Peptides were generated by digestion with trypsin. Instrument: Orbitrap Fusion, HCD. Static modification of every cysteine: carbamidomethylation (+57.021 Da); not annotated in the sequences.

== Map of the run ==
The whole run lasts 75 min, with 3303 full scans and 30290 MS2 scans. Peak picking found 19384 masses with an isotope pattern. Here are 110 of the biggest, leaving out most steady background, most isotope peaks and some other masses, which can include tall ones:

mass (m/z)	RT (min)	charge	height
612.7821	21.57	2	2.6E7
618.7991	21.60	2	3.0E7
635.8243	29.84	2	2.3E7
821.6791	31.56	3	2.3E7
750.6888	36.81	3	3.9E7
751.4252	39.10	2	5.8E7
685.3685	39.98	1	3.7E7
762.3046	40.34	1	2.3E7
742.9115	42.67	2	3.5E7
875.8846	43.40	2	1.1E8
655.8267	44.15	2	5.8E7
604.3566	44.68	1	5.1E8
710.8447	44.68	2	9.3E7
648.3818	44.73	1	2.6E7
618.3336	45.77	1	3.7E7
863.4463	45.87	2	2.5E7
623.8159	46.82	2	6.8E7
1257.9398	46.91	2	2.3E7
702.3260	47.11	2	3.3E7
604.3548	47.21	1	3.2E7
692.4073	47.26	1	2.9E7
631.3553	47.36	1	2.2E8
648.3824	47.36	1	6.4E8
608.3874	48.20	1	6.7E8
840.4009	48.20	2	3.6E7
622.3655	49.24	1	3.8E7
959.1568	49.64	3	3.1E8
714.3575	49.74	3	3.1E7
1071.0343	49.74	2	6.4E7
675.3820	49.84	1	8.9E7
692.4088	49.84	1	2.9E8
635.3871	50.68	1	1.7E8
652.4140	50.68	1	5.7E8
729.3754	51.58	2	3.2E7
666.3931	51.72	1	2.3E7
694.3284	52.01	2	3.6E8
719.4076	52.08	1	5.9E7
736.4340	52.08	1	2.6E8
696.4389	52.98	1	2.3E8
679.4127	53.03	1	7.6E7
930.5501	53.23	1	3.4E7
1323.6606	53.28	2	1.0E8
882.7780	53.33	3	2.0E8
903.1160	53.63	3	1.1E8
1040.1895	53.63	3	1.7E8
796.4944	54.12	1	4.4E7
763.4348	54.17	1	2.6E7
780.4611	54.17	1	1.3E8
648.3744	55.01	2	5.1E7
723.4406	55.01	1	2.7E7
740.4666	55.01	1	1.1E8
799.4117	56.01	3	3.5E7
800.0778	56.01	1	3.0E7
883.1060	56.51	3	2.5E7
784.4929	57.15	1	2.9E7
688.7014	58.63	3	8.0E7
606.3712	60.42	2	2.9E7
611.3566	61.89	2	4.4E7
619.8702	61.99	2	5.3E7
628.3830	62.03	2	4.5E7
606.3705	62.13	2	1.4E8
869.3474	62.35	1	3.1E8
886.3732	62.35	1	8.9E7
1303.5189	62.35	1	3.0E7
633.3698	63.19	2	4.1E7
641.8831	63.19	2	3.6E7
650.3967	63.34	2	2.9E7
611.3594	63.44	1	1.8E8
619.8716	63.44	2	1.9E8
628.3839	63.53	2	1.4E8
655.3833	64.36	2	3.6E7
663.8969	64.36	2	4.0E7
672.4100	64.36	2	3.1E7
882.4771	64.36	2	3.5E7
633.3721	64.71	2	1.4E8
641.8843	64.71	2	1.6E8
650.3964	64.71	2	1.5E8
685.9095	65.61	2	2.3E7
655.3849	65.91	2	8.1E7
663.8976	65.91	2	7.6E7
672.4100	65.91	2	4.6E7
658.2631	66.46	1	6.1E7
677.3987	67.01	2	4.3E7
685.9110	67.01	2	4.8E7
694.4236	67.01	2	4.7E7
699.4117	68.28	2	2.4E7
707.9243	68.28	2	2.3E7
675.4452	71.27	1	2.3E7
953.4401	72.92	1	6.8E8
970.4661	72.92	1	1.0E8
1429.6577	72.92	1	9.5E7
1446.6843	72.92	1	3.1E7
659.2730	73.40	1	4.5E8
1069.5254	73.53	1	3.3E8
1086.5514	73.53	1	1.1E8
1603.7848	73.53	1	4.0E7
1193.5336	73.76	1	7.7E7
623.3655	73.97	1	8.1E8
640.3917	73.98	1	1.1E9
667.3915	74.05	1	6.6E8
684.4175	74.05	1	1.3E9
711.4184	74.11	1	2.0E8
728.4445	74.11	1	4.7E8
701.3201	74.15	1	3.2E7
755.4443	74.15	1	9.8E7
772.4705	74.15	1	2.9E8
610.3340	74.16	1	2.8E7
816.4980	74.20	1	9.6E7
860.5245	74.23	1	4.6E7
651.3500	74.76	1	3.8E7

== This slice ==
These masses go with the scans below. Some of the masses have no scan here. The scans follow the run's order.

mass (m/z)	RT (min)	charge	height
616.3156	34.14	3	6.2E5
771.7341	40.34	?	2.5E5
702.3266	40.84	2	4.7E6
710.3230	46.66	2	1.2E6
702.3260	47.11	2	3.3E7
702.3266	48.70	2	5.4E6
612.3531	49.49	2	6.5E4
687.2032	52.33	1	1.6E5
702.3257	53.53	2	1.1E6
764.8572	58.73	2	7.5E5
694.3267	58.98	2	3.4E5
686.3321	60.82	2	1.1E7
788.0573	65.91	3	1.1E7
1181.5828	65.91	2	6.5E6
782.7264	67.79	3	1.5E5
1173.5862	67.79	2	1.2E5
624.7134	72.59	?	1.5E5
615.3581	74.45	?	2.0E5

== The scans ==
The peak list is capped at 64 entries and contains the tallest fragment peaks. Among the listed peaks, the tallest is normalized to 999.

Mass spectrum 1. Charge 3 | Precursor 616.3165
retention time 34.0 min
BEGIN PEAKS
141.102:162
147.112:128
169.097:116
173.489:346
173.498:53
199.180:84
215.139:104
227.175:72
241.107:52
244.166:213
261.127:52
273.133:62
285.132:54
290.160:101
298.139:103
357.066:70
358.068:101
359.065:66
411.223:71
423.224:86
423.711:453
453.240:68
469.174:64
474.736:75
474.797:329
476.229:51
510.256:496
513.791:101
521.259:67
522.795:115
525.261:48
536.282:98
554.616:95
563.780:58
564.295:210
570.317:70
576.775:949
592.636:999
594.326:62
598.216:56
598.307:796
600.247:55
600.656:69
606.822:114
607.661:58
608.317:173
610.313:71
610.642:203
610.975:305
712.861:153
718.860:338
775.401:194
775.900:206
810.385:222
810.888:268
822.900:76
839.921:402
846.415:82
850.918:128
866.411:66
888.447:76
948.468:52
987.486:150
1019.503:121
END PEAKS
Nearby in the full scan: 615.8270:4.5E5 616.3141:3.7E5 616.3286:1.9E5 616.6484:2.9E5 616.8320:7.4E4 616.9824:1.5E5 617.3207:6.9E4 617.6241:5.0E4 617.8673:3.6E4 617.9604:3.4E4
Interpreted peaks:
ion	m/z
y1	147.112
y3	423.224
y8^2	476.229
y12^2	718.860
y13^2	775.401
y14^2	839.921
y15^2	888.447
y15^3	592.636
b2	169.097
b3	298.139
b4	411.223
b13^2	712.861
b15^2	850.918
a2	141.102
prec-H2O^3	610.313
prec-NH3^3	610.642
prec-NH3^3 iso1	610.975
y13^2 iso1	775.900
Call: APEISIRENKGNDFEK, probable, 90%

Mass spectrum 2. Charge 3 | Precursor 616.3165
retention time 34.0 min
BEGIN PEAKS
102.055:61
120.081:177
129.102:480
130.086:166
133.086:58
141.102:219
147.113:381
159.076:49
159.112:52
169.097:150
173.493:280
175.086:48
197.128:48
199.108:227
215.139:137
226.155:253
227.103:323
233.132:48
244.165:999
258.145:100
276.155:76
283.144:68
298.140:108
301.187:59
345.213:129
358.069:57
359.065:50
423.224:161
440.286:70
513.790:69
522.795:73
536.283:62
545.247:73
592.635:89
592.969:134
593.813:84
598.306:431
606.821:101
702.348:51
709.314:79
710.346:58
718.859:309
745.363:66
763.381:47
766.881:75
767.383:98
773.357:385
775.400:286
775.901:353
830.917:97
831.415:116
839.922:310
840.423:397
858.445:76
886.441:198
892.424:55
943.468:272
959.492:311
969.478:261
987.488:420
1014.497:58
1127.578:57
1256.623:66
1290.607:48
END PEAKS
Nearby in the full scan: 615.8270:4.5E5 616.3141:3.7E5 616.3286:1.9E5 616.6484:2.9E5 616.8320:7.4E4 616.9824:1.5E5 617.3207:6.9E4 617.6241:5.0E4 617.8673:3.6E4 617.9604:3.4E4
The same precursor as scan 1 and at about the same time. Shared peaks include scan 1's b2, b3, y1, y3, y12^2, y13^2, y14^2 and y15^3.
Interpreted peaks:
ion	m/z
y1	147.113
y2	276.155
y3	423.224
y6	709.314
y12^2	718.859
y13^2	775.400
y14^2	839.922
y15^3	592.635
b2	169.097
b3	298.140
y1-H2O	129.102
y1-NH3	130.086
y2-H2O	258.145
y12-NH3^2	710.346
y13-NH3^2	766.881
y14-H2O^2	830.917
y14-NH3^2	831.415
a2	141.102
Imm-E	102.055
Imm-F	120.081
y15^3 iso1	592.969
y13-NH3^2 iso1	767.383
y13^2 iso1	775.901
y14^2 iso1	840.423
Call: APEISIRENKGNDFEK, probable, 90%

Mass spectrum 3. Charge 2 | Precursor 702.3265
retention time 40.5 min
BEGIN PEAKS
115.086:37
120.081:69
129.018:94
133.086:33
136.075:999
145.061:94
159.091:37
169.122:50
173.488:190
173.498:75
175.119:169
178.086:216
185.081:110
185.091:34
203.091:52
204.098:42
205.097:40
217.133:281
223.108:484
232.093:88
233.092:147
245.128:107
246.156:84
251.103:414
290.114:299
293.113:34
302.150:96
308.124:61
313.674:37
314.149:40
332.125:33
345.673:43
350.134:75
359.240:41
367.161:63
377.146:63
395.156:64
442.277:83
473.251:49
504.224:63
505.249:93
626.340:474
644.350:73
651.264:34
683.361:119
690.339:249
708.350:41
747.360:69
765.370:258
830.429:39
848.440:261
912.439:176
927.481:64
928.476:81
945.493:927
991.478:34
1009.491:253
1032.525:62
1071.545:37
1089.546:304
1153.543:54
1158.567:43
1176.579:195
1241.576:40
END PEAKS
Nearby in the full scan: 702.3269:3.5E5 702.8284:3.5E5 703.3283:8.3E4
Interpreted peaks:
ion	m/z
y1	175.119
y2	246.156
y3	359.240
y5	708.350
y6	765.370
y7	912.439
y8	1009.491
y8^2	505.249
y10	1153.543
b2	251.103
b3	308.124
b4	395.156
y4-NH3	473.251
b2-H2O	233.092
b3-H2O	290.114
b4-H2O	377.146
a2	223.108
a4	367.161
internal SG	145.061
internal SP	185.091
internal FG	205.097
internal PF-CO	217.133
internal SGS	232.093
internal PF	245.128
internal PFG	302.150
Imm-F	120.081
Imm-Y	136.075
Imm-W	159.091
Call: YSGSPFGW[Dioxidation]MIAR, favoured, 65%; or YSGSPFGWM[Dioxidation]IAR, outside chance, 25%
Positional isomers that this scan does not fully resolve.

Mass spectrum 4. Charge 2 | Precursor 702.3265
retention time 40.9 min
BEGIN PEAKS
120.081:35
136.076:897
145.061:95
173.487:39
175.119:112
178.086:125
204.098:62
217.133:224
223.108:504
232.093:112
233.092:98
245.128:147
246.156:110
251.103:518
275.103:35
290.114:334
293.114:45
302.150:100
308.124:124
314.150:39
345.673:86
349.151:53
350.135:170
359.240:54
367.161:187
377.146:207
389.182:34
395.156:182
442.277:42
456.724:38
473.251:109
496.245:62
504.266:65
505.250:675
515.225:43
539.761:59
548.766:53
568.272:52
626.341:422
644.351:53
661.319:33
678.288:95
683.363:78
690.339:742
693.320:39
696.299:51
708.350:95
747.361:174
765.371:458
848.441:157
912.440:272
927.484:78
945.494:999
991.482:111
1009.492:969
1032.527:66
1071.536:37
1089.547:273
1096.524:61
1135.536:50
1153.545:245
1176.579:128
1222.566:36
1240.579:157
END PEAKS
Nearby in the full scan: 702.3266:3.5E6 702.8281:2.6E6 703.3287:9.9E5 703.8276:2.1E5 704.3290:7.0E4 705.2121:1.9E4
Interpreted peaks:
ion	m/z
y1	175.119
y2	246.156
y3	359.240
y5	708.350
y6	765.371
y7	912.440
y7^2	456.724
y8	1009.492
y8^2	505.250
y9	1096.524
y9^2	548.766
y10	1153.545
y11	1240.579
b2	251.103
b3	308.124
b4	395.156
b7	696.299
y4-CH4SO	442.277
y5-CH4SO	644.351
y7-CH4SO	848.441
y8-CH4SO	945.494
y8-CH4SO^2	473.251
y9-CH4SO	1032.527
y9-H2O^2	539.761
y10-CH4SO	1089.547
y10-H2O	1135.536
y10-H2O^2	568.272
y11-CH4SO	1176.579
y11-H2O	1222.566
b2-H2O	233.092
b3-H2O	290.114
b4-H2O	377.146
b7-H2O	678.288
a2	223.108
a4	367.161
prec-H2O^2	693.320
internal SG	145.061
internal PF-CO	217.133
internal SGS	232.093
internal PF	245.128
internal PFG	302.150
internal GSPF	389.182
Imm-F	120.081
Imm-Y	136.076
Call: YSGSPFGW[Oxidation]M[Oxidation]IAR, probable, 90%

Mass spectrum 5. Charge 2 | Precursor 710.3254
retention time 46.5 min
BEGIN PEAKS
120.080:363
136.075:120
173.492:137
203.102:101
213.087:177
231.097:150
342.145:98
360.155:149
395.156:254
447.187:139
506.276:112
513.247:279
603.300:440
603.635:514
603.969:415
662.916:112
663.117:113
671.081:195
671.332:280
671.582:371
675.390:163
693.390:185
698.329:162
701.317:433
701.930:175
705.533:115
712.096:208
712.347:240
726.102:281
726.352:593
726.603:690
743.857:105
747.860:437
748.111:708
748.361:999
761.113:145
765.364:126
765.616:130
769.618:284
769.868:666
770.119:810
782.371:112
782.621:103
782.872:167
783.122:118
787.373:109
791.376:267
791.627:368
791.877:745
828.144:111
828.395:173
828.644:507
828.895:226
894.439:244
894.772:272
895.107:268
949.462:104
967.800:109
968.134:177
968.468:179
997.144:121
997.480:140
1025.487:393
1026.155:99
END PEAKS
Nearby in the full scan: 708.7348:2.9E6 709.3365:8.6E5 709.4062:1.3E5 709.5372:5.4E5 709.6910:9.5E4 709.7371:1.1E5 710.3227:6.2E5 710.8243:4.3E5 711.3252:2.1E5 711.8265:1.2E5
Interpreted peaks: -
Call: none found

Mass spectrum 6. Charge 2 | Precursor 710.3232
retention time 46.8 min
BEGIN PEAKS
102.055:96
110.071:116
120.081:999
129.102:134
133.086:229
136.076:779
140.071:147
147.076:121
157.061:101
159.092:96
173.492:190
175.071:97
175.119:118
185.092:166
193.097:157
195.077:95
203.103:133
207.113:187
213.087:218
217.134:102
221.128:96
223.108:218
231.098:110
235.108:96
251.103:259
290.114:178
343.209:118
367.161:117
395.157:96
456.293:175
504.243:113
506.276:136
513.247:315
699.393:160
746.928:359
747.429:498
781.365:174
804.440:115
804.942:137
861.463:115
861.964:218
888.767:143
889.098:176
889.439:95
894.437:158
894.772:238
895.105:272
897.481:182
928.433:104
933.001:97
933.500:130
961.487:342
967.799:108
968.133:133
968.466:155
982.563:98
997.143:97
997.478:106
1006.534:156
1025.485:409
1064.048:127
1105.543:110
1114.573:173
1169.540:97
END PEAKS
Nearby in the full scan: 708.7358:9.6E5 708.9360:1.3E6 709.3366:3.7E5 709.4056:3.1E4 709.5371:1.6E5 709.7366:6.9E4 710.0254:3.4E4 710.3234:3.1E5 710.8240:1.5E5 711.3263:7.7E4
Relative to scan 4, this peptide measures about 15.99 Da heavier. The peaks in common include that scan's b2, b4 and y1. Moved by the same mass, divided by the ion's charge: that scan's y6 to 781.365, y7 to 928.433, y8 to 1025.485, y8^2 to 513.247, y10 to 1169.540.
Interpreted peaks:
ion	m/z
y1	175.119
y4	506.276
y6	781.365
y7	928.433
y8	1025.485
y8^2	513.247
y10	1169.540
b2	251.103
b4	395.157
y8-CH4SO	961.487
y10-CH4SO	1105.543
b3-H2O	290.114
a2	223.108
a4	367.161
Imm-F	120.081
Imm-Y	136.076
Imm-W	159.092
Call: YSGSPFGW[Dioxidation]M[Oxidation]IAR, probable, 85%

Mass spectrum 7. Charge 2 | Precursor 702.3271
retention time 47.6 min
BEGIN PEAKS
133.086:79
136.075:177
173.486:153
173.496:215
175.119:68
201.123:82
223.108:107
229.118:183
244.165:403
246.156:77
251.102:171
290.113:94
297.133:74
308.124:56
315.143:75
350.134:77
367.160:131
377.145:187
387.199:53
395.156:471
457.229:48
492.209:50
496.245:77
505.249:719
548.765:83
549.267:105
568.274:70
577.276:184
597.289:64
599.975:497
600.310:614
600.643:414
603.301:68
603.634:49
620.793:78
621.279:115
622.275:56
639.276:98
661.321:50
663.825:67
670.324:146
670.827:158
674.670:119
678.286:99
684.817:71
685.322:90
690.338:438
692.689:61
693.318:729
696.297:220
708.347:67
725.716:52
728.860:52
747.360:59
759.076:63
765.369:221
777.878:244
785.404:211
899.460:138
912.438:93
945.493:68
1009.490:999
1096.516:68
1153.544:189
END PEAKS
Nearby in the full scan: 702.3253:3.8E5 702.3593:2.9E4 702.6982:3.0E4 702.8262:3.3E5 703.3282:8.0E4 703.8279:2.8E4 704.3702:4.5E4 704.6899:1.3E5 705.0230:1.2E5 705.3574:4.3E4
Same precursor as scan 4, but 7 min later. Shared peaks include that scan's y5, y6, y7, y8, y8^2, y9, y9^2 and y10.
Interpreted peaks:
ion	m/z
y1	175.119
y2	246.156
y5	708.347
y6	765.369
y7	912.438
y8	1009.490
y8^2	505.249
y9	1096.516
y9^2	548.765
y10	1153.544
y10^2	577.276
y11^2	620.793
b2	251.102
b3	308.124
b4	395.156
b5	492.209
b6	639.276
b7	696.297
y8-CH4SO	945.493
y10-H2O^2	568.274
b3-H2O	290.113
b4-H2O	377.145
b7-H2O	678.286
a2	223.108
a4	367.160
prec-CH4SO^2	670.324
prec-H2O^2	693.318
Imm-Y	136.075
y9^2 iso1	549.267
prec-CH4SO^2 iso1	670.827
Call: YSGSPFGW[Oxidation]M[Oxidation]IAR, favoured, 75%

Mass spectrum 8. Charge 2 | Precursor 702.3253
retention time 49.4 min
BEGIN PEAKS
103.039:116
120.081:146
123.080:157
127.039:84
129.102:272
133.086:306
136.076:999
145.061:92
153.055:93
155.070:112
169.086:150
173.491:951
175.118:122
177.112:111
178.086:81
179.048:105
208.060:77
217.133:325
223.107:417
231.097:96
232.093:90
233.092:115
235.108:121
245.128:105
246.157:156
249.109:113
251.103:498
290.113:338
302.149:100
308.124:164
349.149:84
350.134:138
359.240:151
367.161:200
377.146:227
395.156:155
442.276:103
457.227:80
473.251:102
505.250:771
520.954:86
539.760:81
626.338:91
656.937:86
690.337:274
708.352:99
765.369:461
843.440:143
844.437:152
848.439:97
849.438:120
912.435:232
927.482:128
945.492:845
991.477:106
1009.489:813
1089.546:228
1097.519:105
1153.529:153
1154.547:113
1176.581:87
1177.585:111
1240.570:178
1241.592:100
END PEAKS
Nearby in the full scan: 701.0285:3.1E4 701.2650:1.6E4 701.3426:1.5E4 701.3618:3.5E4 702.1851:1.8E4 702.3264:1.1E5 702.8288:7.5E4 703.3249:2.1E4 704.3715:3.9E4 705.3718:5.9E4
Compared with scan 6, this peptide measures about 16.00 Da lighter. Recurring here: scan 6's b2, b4 and y1. Shifted by that mass, divided by the ion's charge: scan 6's y6 to 765.369, y7 to 912.435, y8 to 1009.489, y8^2 to 505.250.
Interpreted peaks:
ion	m/z
y1	175.118
y2	246.157
y3	359.240
y5	708.352
y6	765.369
y7	912.435
y8	1009.489
y8^2	505.250
y11	1240.570
b2	251.103
b3	308.124
b4	395.156
y4-NH3	473.251
y9-H2O^2	539.760
b2-H2O	233.092
b3-H2O	290.113
b4-H2O	377.146
a2	223.107
a4	367.161
internal SG	145.061
internal PF-CO	217.133
internal SGS	232.093
internal PF	245.128
internal PFG	302.149
Imm-F	120.081
Imm-Y	136.076
Call: YSGSPFGW[Dioxidation]MIAR, favoured, 70%; or YSGSPFGWM[Dioxidation]IAR, outside chance, 20%
Positional isomers that this scan does not fully resolve.

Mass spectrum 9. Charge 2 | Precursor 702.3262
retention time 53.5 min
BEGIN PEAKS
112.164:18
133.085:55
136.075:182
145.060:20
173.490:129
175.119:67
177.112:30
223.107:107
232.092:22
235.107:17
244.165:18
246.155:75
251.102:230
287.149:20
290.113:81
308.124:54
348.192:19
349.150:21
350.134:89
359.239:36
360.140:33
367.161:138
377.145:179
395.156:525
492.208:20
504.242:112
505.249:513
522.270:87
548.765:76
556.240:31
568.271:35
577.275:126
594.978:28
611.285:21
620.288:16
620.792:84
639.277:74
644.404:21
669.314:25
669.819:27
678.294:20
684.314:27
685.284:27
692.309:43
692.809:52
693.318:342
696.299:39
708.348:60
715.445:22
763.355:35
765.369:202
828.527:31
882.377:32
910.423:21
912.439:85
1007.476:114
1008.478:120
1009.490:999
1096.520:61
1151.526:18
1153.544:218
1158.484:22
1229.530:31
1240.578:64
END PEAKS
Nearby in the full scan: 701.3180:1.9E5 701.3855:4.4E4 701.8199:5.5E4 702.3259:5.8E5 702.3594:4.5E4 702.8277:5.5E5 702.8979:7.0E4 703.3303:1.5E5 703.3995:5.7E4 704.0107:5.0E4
Against scan 6, this peptide measures about 15.99 Da lighter. Shared peaks include that scan's b2, b4 and y1. Moved by the same mass, divided by the ion's charge: scan 6's y6 to 765.369, y7 to 912.439, y8 to 1009.490, y8^2 to 505.249, y10 to 1153.544.
Interpreted peaks:
ion	m/z
y1	175.119
y2	246.155
y3	359.239
y4	522.270
y5	708.348
y6	765.369
y7	912.439
y8	1009.490
y8^2	505.249
y9	1096.520
y9^2	548.765
y10	1153.544
y10^2	577.275
y11	1240.578
y11^2	620.792
b2	251.102
b3	308.124
b4	395.156
b5	492.208
b6	639.277
b7	696.299
b8	882.377
b10	1158.484
b11	1229.530
y10-H2O^2	568.271
b3-H2O	290.113
b4-H2O	377.145
b7-H2O	678.294
a2	223.107
a4	367.161
a6	611.285
prec-H2O^2	693.318
internal SG	145.060
internal SGS	232.092
Imm-Y	136.075
Call: YSGSPFGWM[Dioxidation]IAR, probable, 90%

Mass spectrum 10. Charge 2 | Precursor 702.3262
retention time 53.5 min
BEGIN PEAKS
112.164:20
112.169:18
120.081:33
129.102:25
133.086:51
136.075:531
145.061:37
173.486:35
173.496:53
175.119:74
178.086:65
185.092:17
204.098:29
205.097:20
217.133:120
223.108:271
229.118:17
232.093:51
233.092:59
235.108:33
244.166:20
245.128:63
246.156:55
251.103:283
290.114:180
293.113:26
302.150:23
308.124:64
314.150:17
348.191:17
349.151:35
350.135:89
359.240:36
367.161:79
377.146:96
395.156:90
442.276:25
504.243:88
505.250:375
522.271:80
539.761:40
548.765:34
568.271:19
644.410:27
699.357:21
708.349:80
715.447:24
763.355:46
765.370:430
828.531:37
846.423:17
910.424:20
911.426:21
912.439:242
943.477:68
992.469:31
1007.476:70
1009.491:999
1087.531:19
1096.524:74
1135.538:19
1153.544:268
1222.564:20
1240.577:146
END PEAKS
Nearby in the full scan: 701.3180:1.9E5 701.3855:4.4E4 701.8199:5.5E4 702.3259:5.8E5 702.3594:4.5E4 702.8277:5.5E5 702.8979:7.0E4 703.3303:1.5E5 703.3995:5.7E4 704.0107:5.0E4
Same precursor as scan 9 and at about the same time. Recurring here: that scan's y6, y7, y8, y8^2, y9, y9^2, y10 and y11.
Interpreted peaks:
ion	m/z
y1	175.119
y2	246.156
y3	359.240
y4	522.271
y5	708.349
y6	765.370
y7	912.439
y8	1009.491
y8^2	505.250
y9	1096.524
y9^2	548.765
y10	1153.544
y11	1240.577
b2	251.103
b3	308.124
b4	395.156
y8-NH3	992.469
y9-H2O^2	539.761
y10-H2O	1135.538
y10-H2O^2	568.271
y11-H2O	1222.564
b2-H2O	233.092
b3-H2O	290.114
b4-H2O	377.146
a2	223.108
a4	367.161
internal SG	145.061
internal SP	185.092
internal FG	205.097
internal PF-CO	217.133
internal SGS	232.093
internal PF	245.128
internal PFG	302.150
Imm-F	120.081
Imm-Y	136.075
Call: YSGSPFGWM[Dioxidation]IAR, probable, 85%

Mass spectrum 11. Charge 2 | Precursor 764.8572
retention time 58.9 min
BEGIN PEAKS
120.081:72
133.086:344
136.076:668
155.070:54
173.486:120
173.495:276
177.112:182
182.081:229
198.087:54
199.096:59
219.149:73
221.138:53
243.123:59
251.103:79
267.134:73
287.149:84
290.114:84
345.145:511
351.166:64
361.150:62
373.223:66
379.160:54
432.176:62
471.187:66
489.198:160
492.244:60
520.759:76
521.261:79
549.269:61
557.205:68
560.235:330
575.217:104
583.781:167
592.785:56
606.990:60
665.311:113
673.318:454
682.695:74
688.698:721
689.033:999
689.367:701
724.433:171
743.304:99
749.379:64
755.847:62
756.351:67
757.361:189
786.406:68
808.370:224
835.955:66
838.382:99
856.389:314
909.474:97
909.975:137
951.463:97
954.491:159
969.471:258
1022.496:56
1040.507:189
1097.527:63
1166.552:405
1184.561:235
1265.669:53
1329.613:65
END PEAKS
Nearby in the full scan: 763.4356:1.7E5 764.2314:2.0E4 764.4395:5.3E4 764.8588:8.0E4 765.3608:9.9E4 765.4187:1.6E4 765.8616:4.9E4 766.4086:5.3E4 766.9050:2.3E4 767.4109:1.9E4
Interpreted peaks:
ion	m/z
y1	182.081
y2	345.145
y3	432.176
y4	489.198
y5	560.235
y6	673.318
y7	786.406
y9	954.491
b4	575.217
b6	743.304
b7	856.389
b8	969.471
b9	1040.507
b10	1097.527
b11	1184.561
y4-H2O	471.187
b4-H2O	557.205
b7-H2O	838.382
b8-H2O	951.463
b9-H2O	1022.496
b11-H2O	1166.552
b12-H2O	1329.613
prec-H2O^2	755.847
internal SY	251.103
internal AGSY	379.160
Imm-Y	136.076
prec-H2O^2 iso1	756.351
Call: YYTM[Oxidation]PALLAGSYY, secure, 99%

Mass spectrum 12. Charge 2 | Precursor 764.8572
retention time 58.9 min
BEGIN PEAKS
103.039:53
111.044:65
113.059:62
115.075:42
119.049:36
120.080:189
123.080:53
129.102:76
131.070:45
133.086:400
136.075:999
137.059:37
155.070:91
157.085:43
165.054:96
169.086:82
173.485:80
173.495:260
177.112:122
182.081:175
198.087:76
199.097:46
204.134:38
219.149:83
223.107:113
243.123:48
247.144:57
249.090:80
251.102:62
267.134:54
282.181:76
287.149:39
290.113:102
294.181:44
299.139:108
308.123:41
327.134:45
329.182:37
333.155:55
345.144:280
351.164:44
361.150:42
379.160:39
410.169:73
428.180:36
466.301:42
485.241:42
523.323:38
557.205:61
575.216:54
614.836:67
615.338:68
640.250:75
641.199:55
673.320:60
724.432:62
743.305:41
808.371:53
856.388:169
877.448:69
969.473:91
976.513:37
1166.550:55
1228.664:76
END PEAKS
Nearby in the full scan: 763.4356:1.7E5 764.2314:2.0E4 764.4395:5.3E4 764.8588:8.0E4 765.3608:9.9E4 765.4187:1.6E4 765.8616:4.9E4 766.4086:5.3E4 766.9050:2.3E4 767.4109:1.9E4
Same precursor as scan 11 and at about the same time. Shared peaks include scan 11's b4, b6, b7, b8, y1, y2 and y6.
Interpreted peaks:
ion	m/z
y1	182.081
y2	345.144
y6	673.320
b2	327.134
b3	428.180
b4	575.216
b6	743.305
b7	856.388
b8	969.473
b3-H2O	410.169
b4-H2O	557.205
b9-CH4SO	976.513
b11-H2O	1166.550
a2	299.139
internal PAL	282.181
internal GSY-H2O	290.113
internal GSY	308.123
internal LAGS	329.182
internal AGSY	379.160
internal PALLA	466.301
internal PALLAG	523.323
Imm-Y	136.075
Call: YYTM[Oxidation]PALLAGSYY, secure, 99%

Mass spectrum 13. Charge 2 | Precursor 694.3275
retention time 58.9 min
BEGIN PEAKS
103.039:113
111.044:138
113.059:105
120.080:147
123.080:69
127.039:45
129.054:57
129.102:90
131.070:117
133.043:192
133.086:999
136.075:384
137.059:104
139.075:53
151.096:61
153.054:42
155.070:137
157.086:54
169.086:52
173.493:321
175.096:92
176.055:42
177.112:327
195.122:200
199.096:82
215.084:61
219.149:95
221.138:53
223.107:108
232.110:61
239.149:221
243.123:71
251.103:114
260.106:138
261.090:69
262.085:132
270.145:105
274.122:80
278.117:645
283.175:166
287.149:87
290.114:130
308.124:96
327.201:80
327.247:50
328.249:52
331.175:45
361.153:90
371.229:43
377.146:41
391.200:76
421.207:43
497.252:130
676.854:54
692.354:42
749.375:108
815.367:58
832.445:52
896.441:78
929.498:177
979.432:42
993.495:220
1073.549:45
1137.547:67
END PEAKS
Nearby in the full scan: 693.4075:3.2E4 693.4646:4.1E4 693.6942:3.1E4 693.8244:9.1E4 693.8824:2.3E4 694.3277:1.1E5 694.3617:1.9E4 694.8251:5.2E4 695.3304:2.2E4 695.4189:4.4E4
Relative to scan 4, the neutral mass is about 16.00 Da lighter. Shared peaks include scan 4's b2 and b3. Moved by the same mass, divided by the ion's charge: that scan's y5 to 692.354, y6 to 749.375, y7 to 896.441, y8 to 993.495, y8^2 to 497.252.
Interpreted peaks:
ion	m/z
y5	692.354
y6	749.375
y7	896.441
y8	993.495
y8^2	497.252
y10	1137.547
b2	251.103
b3	308.124
y7-CH4SO	832.445
y8-CH4SO	929.498
y10-CH4SO	1073.549
b3-H2O	290.114
b4-H2O	377.146
a2	223.107
Imm-F	120.080
Imm-Y	136.075
Call: YSGSPFGWM[Oxidation]IAR, secure, 98%

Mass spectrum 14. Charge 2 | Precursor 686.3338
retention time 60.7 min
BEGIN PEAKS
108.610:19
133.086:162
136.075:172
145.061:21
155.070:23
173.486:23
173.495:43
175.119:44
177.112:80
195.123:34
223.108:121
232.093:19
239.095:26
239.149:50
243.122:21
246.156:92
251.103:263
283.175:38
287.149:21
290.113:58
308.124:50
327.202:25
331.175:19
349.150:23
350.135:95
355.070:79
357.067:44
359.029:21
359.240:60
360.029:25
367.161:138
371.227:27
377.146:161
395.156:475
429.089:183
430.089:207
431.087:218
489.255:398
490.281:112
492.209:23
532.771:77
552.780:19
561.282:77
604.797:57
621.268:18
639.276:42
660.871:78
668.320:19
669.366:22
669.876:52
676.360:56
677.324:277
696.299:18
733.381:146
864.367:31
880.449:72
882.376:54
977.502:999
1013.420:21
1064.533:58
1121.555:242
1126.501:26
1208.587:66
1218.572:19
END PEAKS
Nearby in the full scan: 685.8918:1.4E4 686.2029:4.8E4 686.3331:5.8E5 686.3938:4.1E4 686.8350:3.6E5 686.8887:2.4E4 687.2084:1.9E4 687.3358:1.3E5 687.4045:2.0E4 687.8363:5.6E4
Against scan 13, the neutral mass is about 15.99 Da lighter. The peaks in common include that scan's b2 and b3. Moved by the same mass, divided by the ion's charge: that scan's y5 to 676.360, y6 to 733.381, y7 to 880.449, y8 to 977.502, y8^2 to 489.255.
Interpreted peaks:
ion	m/z
y1	175.119
y2	246.156
y3	359.240
y4	490.281
y5	676.360
y6	733.381
y7	880.449
y8	977.502
y8^2	489.255
y9	1064.533
y9^2	532.771
y10	1121.555
y10^2	561.282
y11	1208.587
y11^2	604.797
b2	251.103
b3	308.124
b4	395.156
b5	492.209
b6	639.276
b7	696.299
b8	882.376
b9	1013.420
b10	1126.501
b3-H2O	290.113
b4-H2O	377.146
b6-H2O	621.268
b8-H2O	864.367
a2	223.108
a4	367.161
prec-H2O^2	677.324
internal SG	145.061
internal SGS	232.093
Imm-Y	136.075
Call: YSGSPFGWMIAR, secure, 99%

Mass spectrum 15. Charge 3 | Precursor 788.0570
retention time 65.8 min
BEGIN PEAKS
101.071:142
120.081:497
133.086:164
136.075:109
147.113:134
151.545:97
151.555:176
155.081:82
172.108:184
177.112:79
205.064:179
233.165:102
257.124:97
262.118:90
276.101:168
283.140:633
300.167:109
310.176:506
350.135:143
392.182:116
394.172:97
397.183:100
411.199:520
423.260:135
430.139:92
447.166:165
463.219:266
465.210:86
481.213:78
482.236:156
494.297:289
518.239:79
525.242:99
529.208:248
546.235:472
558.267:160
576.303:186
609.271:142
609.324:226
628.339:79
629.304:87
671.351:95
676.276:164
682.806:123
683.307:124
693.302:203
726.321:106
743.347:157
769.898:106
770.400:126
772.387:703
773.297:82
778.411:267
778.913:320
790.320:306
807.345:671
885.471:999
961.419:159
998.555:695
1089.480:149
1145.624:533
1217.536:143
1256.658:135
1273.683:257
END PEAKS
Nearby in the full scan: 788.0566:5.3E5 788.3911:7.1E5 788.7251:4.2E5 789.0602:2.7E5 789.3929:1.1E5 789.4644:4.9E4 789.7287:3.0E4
Interpreted peaks:
ion	m/z
y1	147.113
y2	310.176
y3	423.260
y4	494.297
y5	609.324
y6	772.387
y7	885.471
y8	998.555
y9	1145.624
y10	1273.683
y13^2	778.411
b2	205.064
b3	276.101
b5	447.166
b6	546.235
b7	693.302
b8	807.345
b10	961.419
b11	1089.480
b12	1217.536
y10-NH3	1256.658
y10-H2O^2	628.339
y13-NH3^2	769.898
b5-NH3	430.139
b6-CH4SO	482.236
b6-NH3	529.208
b7-CH4SO	629.304
b7-NH3	676.276
b8-CH4SO	743.347
b8-NH3	790.320
a6	518.239
internal PG	155.081
internal QQ	257.124
internal FN	262.118
internal PGQ	283.140
internal YDA	350.135
internal LYD	392.182
internal NPGQ	397.183
internal PGQQ	411.199
internal LYDA	463.219
internal PGQQF	558.267
internal PGQQFI	671.351
Imm-Q	101.071
Imm-F	120.081
Imm-Y	136.075
y13-NH3^2 iso1	770.400
y13^2 iso1	778.913
Call: M[Oxidation]GAGNVFNPGQQFILYDAIYK, secure, 99%

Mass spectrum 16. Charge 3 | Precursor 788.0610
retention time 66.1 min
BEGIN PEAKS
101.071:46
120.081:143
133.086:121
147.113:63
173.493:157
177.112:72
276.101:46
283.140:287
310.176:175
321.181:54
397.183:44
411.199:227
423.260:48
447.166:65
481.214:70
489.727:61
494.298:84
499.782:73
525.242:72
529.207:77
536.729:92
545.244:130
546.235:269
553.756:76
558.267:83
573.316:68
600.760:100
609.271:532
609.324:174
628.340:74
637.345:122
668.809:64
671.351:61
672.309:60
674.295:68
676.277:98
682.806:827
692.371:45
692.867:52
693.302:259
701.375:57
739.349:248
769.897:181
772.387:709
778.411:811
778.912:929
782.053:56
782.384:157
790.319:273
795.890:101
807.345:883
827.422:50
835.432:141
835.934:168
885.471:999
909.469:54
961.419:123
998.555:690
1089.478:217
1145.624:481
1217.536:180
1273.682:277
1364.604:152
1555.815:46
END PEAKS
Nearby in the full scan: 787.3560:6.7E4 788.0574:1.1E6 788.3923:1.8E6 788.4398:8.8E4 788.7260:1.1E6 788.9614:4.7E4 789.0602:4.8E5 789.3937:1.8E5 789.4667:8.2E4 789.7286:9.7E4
Same precursor as scan 15 and at about the same time. Shared peaks include that scan's y4, y5, y6, y7, y8, y9, y10 and y13^2.
Interpreted peaks:
ion	m/z
y1	147.113
y2	310.176
y3	423.260
y4	494.298
y5	609.324
y6	772.387
y7	885.471
y8	998.555
y8^2	499.782
y9	1145.624
y9^2	573.316
y10	1273.682
y10^2	637.345
y11^2	701.375
y13	1555.815
y13^2	778.411
y14^2	835.432
b3	276.101
b5	447.166
b6	546.235
b7	693.302
b8	807.345
b10	961.419
b11	1089.478
b12	1217.536
b13	1364.604
y10-H2O^2	628.340
y11-H2O^2	692.371
y11-NH3^2	692.867
y13-NH3^2	769.897
b6-NH3	529.207
b7-NH3	676.277
b8-NH3	790.319
prec-H2O^3	782.053
prec-NH3^3	782.384
internal PGQ	283.140
internal NPGQ	397.183
internal PGQQ	411.199
internal PGQQF	558.267
internal PGQQFI	671.351
Imm-Q	101.071
Imm-F	120.081
y13^2 iso1	778.912
y14^2 iso1	835.934
Call: M[Oxidation]GAGNVFNPGQQFILYDAIYK, secure, 99%

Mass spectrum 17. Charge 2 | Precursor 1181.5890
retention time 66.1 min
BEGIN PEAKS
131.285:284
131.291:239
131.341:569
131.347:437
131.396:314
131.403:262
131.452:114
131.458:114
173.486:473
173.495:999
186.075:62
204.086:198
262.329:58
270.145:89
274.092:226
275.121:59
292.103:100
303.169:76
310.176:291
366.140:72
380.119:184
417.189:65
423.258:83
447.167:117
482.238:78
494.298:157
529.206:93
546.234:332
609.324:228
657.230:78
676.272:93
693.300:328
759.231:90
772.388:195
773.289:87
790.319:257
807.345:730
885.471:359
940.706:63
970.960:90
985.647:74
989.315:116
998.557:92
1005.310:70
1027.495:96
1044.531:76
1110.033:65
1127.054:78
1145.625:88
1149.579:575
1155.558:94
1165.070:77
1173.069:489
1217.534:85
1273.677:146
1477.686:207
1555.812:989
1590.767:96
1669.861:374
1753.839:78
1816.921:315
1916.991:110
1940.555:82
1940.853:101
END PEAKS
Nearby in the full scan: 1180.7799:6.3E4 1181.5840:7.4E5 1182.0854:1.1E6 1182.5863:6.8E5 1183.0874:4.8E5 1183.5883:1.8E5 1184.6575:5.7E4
Same neutral mass as scan 16, at another charge and at about the same time. Shared peaks include scan 16's y4, y5, y6, y7, y8, y9, y10 and y13.
Interpreted peaks:
ion	m/z
y2	310.176
y3	423.258
y4	494.298
y5	609.324
y6	772.388
y7	885.471
y8	998.557
y9	1145.625
y10	1273.677
y13	1555.812
y14	1669.861
y15	1816.921
b5	447.167
b6	546.234
b7	693.300
b8	807.345
b12	1217.534
b14	1477.686
b15	1590.767
b16	1753.839
b6-CH4SO	482.238
b6-NH3	529.206
b7-NH3	676.272
b8-NH3	790.319
prec-CH4SO^2	1149.579
prec-NH3^2	1173.069
Call: M[Oxidation]GAGNVFNPGQQFILYDAIYK, secure, 99%

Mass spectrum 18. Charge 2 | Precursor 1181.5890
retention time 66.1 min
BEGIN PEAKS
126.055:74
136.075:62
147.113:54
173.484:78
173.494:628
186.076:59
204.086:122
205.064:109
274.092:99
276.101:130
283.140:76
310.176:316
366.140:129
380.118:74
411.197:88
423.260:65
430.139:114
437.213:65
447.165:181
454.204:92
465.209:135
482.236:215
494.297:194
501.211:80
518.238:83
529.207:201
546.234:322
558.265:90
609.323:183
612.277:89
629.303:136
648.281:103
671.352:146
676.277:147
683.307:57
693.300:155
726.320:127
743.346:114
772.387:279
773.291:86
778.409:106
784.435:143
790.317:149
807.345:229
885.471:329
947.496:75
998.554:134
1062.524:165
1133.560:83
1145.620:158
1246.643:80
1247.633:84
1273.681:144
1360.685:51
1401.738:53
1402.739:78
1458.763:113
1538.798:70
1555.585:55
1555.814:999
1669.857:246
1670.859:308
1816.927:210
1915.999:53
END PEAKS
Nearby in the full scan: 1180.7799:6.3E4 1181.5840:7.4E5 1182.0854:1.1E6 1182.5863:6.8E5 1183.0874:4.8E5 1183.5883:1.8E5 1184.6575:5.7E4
Same precursor as scan 17 and at about the same time. The peaks in common include scan 17's y6, y7, y8, y9, y10, y13, y14 and y15.
Interpreted peaks:
ion	m/z
y1	147.113
y2	310.176
y3	423.260
y4	494.297
y5	609.323
y6	772.387
y7	885.471
y8	998.554
y9	1145.620
y10	1273.681
y11	1401.738
y12	1458.763
y13	1555.814
y13^2	778.409
y14	1669.857
y15	1816.927
y16	1915.999
b2	205.064
b3	276.101
b5	447.165
b6	546.234
b7	693.300
b8	807.345
y13-NH3	1538.798
b5-NH3	430.139
b6-CH4SO	482.236
b6-NH3	529.207
b7-CH4SO	629.303
b7-NH3	676.277
b8-CH4SO	743.346
b8-NH3	790.317
a6	518.238
internal PGQ	283.140
internal PGQQ	411.197
internal PGQQF	558.265
internal PGQQFI	671.352
Imm-Y	136.075
y11 iso1	1402.739
y14 iso1	1670.859
Call: M[Oxidation]GAGNVFNPGQQFILYDAIYK, secure, 99%

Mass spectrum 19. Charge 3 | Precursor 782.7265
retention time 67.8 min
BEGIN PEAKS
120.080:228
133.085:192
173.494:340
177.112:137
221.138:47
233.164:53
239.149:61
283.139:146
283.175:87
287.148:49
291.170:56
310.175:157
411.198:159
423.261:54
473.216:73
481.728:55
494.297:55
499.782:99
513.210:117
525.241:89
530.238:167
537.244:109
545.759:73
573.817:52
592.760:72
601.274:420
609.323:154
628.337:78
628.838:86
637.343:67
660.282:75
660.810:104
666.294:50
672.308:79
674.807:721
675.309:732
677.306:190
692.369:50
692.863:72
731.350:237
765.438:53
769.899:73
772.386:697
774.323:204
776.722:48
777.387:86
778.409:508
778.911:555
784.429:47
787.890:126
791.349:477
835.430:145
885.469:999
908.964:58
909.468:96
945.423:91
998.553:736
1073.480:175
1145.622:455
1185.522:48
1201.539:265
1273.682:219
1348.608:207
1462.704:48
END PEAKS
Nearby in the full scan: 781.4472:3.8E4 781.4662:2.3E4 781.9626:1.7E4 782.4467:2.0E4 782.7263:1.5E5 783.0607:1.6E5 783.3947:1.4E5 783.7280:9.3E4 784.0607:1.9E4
Relative to scan 15, this peptide measures about 15.99 Da lighter. Shared peaks include that scan's y4, y5, y6, y7, y8, y9, y10 and y13^2. Shifted by that mass: that scan's b6 to 530.238, b7 to 677.306, b8 to 791.349, b10 to 945.423, b11 to 1073.480.
Interpreted peaks:
ion	m/z
y2	310.175
y3	423.261
y4	494.297
y5	609.323
y6	772.386
y7	885.469
y8	998.553
y8^2	499.782
y9	1145.622
y10	1273.682
y10^2	637.343
y13^2	778.409
y14^2	835.430
y15^2	908.964
b6	530.238
b7	677.306
b8	791.349
b10	945.423
b11	1073.480
b12	1201.539
b13	1348.608
y10-H2O^2	628.337
y11-H2O^2	692.369
y11-NH3^2	692.863
y13-NH3^2	769.899
b6-NH3	513.210
b7-NH3	660.282
b8-NH3	774.323
prec-H2O^3	776.722
internal PGQ	283.139
internal PGQQ	411.198
Imm-F	120.080
y10-H2O^2 iso1	628.838
y13^2 iso1	778.911
y15^2 iso1	909.468
Call: MGAGNVFNPGQQFILYDAIYK, secure, 99%

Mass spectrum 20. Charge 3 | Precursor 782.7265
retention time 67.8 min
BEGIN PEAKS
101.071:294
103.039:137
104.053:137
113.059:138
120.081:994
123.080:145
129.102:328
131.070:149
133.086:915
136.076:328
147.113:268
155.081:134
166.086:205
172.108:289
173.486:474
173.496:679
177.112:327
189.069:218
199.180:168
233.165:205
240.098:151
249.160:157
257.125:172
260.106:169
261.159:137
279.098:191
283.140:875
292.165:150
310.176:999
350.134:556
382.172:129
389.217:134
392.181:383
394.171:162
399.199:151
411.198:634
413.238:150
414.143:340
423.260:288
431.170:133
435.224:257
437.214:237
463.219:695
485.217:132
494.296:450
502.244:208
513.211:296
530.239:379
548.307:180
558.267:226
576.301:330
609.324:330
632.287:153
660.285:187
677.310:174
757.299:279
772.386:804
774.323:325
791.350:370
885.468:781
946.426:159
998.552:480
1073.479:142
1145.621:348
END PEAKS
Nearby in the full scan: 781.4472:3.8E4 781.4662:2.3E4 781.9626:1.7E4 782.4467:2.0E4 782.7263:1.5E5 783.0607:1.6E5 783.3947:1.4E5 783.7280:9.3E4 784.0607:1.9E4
The same precursor as scan 19 and at about the same time. Shared peaks include that scan's y2, y3, y4, y5, y6, y7, y8 and y9.
Interpreted peaks:
ion	m/z
y1	147.113
y2	310.176
y3	423.260
y4	494.296
y5	609.324
y6	772.386
y7	885.468
y8	998.552
y9	1145.621
b2	189.069
b3	260.106
b5	431.170
b6	530.239
b7	677.310
b8	791.350
b11	1073.479
y1-H2O	129.102
y2-H2O	292.165
b5-NH3	414.143
b6-NH3	513.211
b7-NH3	660.285
b8-NH3	774.323
a6	502.244
internal PG	155.081
internal FI-CO	233.165
internal QQ	257.125
internal FI	261.159
internal YD	279.098
internal PGQ	283.140
internal YDA	350.134
internal QFI	389.217
internal LYD	392.181
internal PGQQ	411.198
internal LYDA	463.219
internal PGQQF	558.267
Imm-Q	101.071
Imm-M	104.053
Imm-F	120.081
Imm-Y	136.076
Call: MGAGNVFNPGQQFILYDAIYK, secure, 99%

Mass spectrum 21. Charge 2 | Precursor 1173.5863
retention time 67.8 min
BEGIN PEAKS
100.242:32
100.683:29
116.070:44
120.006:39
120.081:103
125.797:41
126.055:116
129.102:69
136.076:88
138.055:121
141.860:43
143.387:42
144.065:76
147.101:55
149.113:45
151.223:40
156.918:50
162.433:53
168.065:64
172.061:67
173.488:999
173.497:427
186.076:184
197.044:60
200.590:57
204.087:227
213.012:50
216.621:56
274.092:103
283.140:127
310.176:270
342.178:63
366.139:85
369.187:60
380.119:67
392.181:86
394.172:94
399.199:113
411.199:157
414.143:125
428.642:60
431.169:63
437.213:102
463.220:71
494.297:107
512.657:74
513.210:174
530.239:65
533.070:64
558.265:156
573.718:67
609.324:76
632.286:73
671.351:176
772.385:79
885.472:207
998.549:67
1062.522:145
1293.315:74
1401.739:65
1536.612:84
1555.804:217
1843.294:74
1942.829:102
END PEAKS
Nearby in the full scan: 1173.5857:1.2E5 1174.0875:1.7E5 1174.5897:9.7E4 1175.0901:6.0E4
Same neutral mass as scan 19, at another charge and at about the same time. Shared peaks include scan 19's b6, y2, y4, y5, y6, y7 and y8.
Interpreted peaks:
ion	m/z
y2	310.176
y4	494.297
y5	609.324
y6	772.385
y7	885.472
y8	998.549
y11	1401.739
y13	1555.804
b5	431.169
b6	530.239
y1-H2O	129.102
b5-NH3	414.143
b6-NH3	513.210
internal PGQ	283.140
internal AGNV	342.178
internal LYD	392.181
internal PGQQ	411.199
internal LYDA	463.220
internal PGQQF	558.265
internal PGQQFI	671.351
Imm-F	120.081
Imm-Y	136.076
Call: MGAGNVFNPGQQFILYDAIYK, secure, 99%

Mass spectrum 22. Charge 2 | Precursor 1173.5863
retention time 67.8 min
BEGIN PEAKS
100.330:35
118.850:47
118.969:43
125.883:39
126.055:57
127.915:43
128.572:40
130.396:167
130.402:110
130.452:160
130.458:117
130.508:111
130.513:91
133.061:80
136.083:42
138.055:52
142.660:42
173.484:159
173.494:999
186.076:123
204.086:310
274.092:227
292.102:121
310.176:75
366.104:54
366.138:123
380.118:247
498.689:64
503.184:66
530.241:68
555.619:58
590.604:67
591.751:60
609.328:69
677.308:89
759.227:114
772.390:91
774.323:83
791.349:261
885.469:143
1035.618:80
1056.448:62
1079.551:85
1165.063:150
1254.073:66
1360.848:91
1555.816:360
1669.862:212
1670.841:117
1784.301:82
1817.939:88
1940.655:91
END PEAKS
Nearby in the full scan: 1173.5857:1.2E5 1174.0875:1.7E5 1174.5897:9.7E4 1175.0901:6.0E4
The same precursor as scan 21 and at about the same time. Shared peaks include scan 21's b6, y2, y5, y6, y7 and y13.
Interpreted peaks:
ion	m/z
y2	310.176
y5	609.328
y6	772.390
y7	885.469
y13	1555.816
y14	1669.862
y19^2	1079.551
b6	530.241
b7	677.308
b8	791.349
b8-NH3	774.323
b11-NH3	1056.448
prec-NH3^2	1165.063
Call: MGAGNVFNPGQQFILYDAIYK, probable, 90%

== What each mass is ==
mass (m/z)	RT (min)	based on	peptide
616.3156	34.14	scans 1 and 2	APEISIRENKGNDFEK
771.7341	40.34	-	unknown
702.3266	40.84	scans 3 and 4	YSGSPFGW[Oxidation]M[Oxidation]IAR
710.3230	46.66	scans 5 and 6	YSGSPFGW[Dioxidation]M[Oxidation]IAR
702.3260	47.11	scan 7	YSGSPFGW[Oxidation]M[Oxidation]IAR (uncertain)
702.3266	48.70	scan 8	YSGSPFGW[Dioxidation]MIAR (site uncertain)
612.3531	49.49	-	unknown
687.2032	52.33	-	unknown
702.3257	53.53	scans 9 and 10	YSGSPFGWM[Dioxidation]IAR
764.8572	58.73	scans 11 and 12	YYTM[Oxidation]PALLAGSYY
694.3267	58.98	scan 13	YSGSPFGWM[Oxidation]IAR
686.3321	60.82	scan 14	YSGSPFGWMIAR
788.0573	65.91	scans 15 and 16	M[Oxidation]GAGNVFNPGQQFILYDAIYK
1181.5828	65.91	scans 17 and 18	M[Oxidation]GAGNVFNPGQQFILYDAIYK
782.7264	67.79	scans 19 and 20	MGAGNVFNPGQQFILYDAIYK
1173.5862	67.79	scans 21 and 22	MGAGNVFNPGQQFILYDAIYK
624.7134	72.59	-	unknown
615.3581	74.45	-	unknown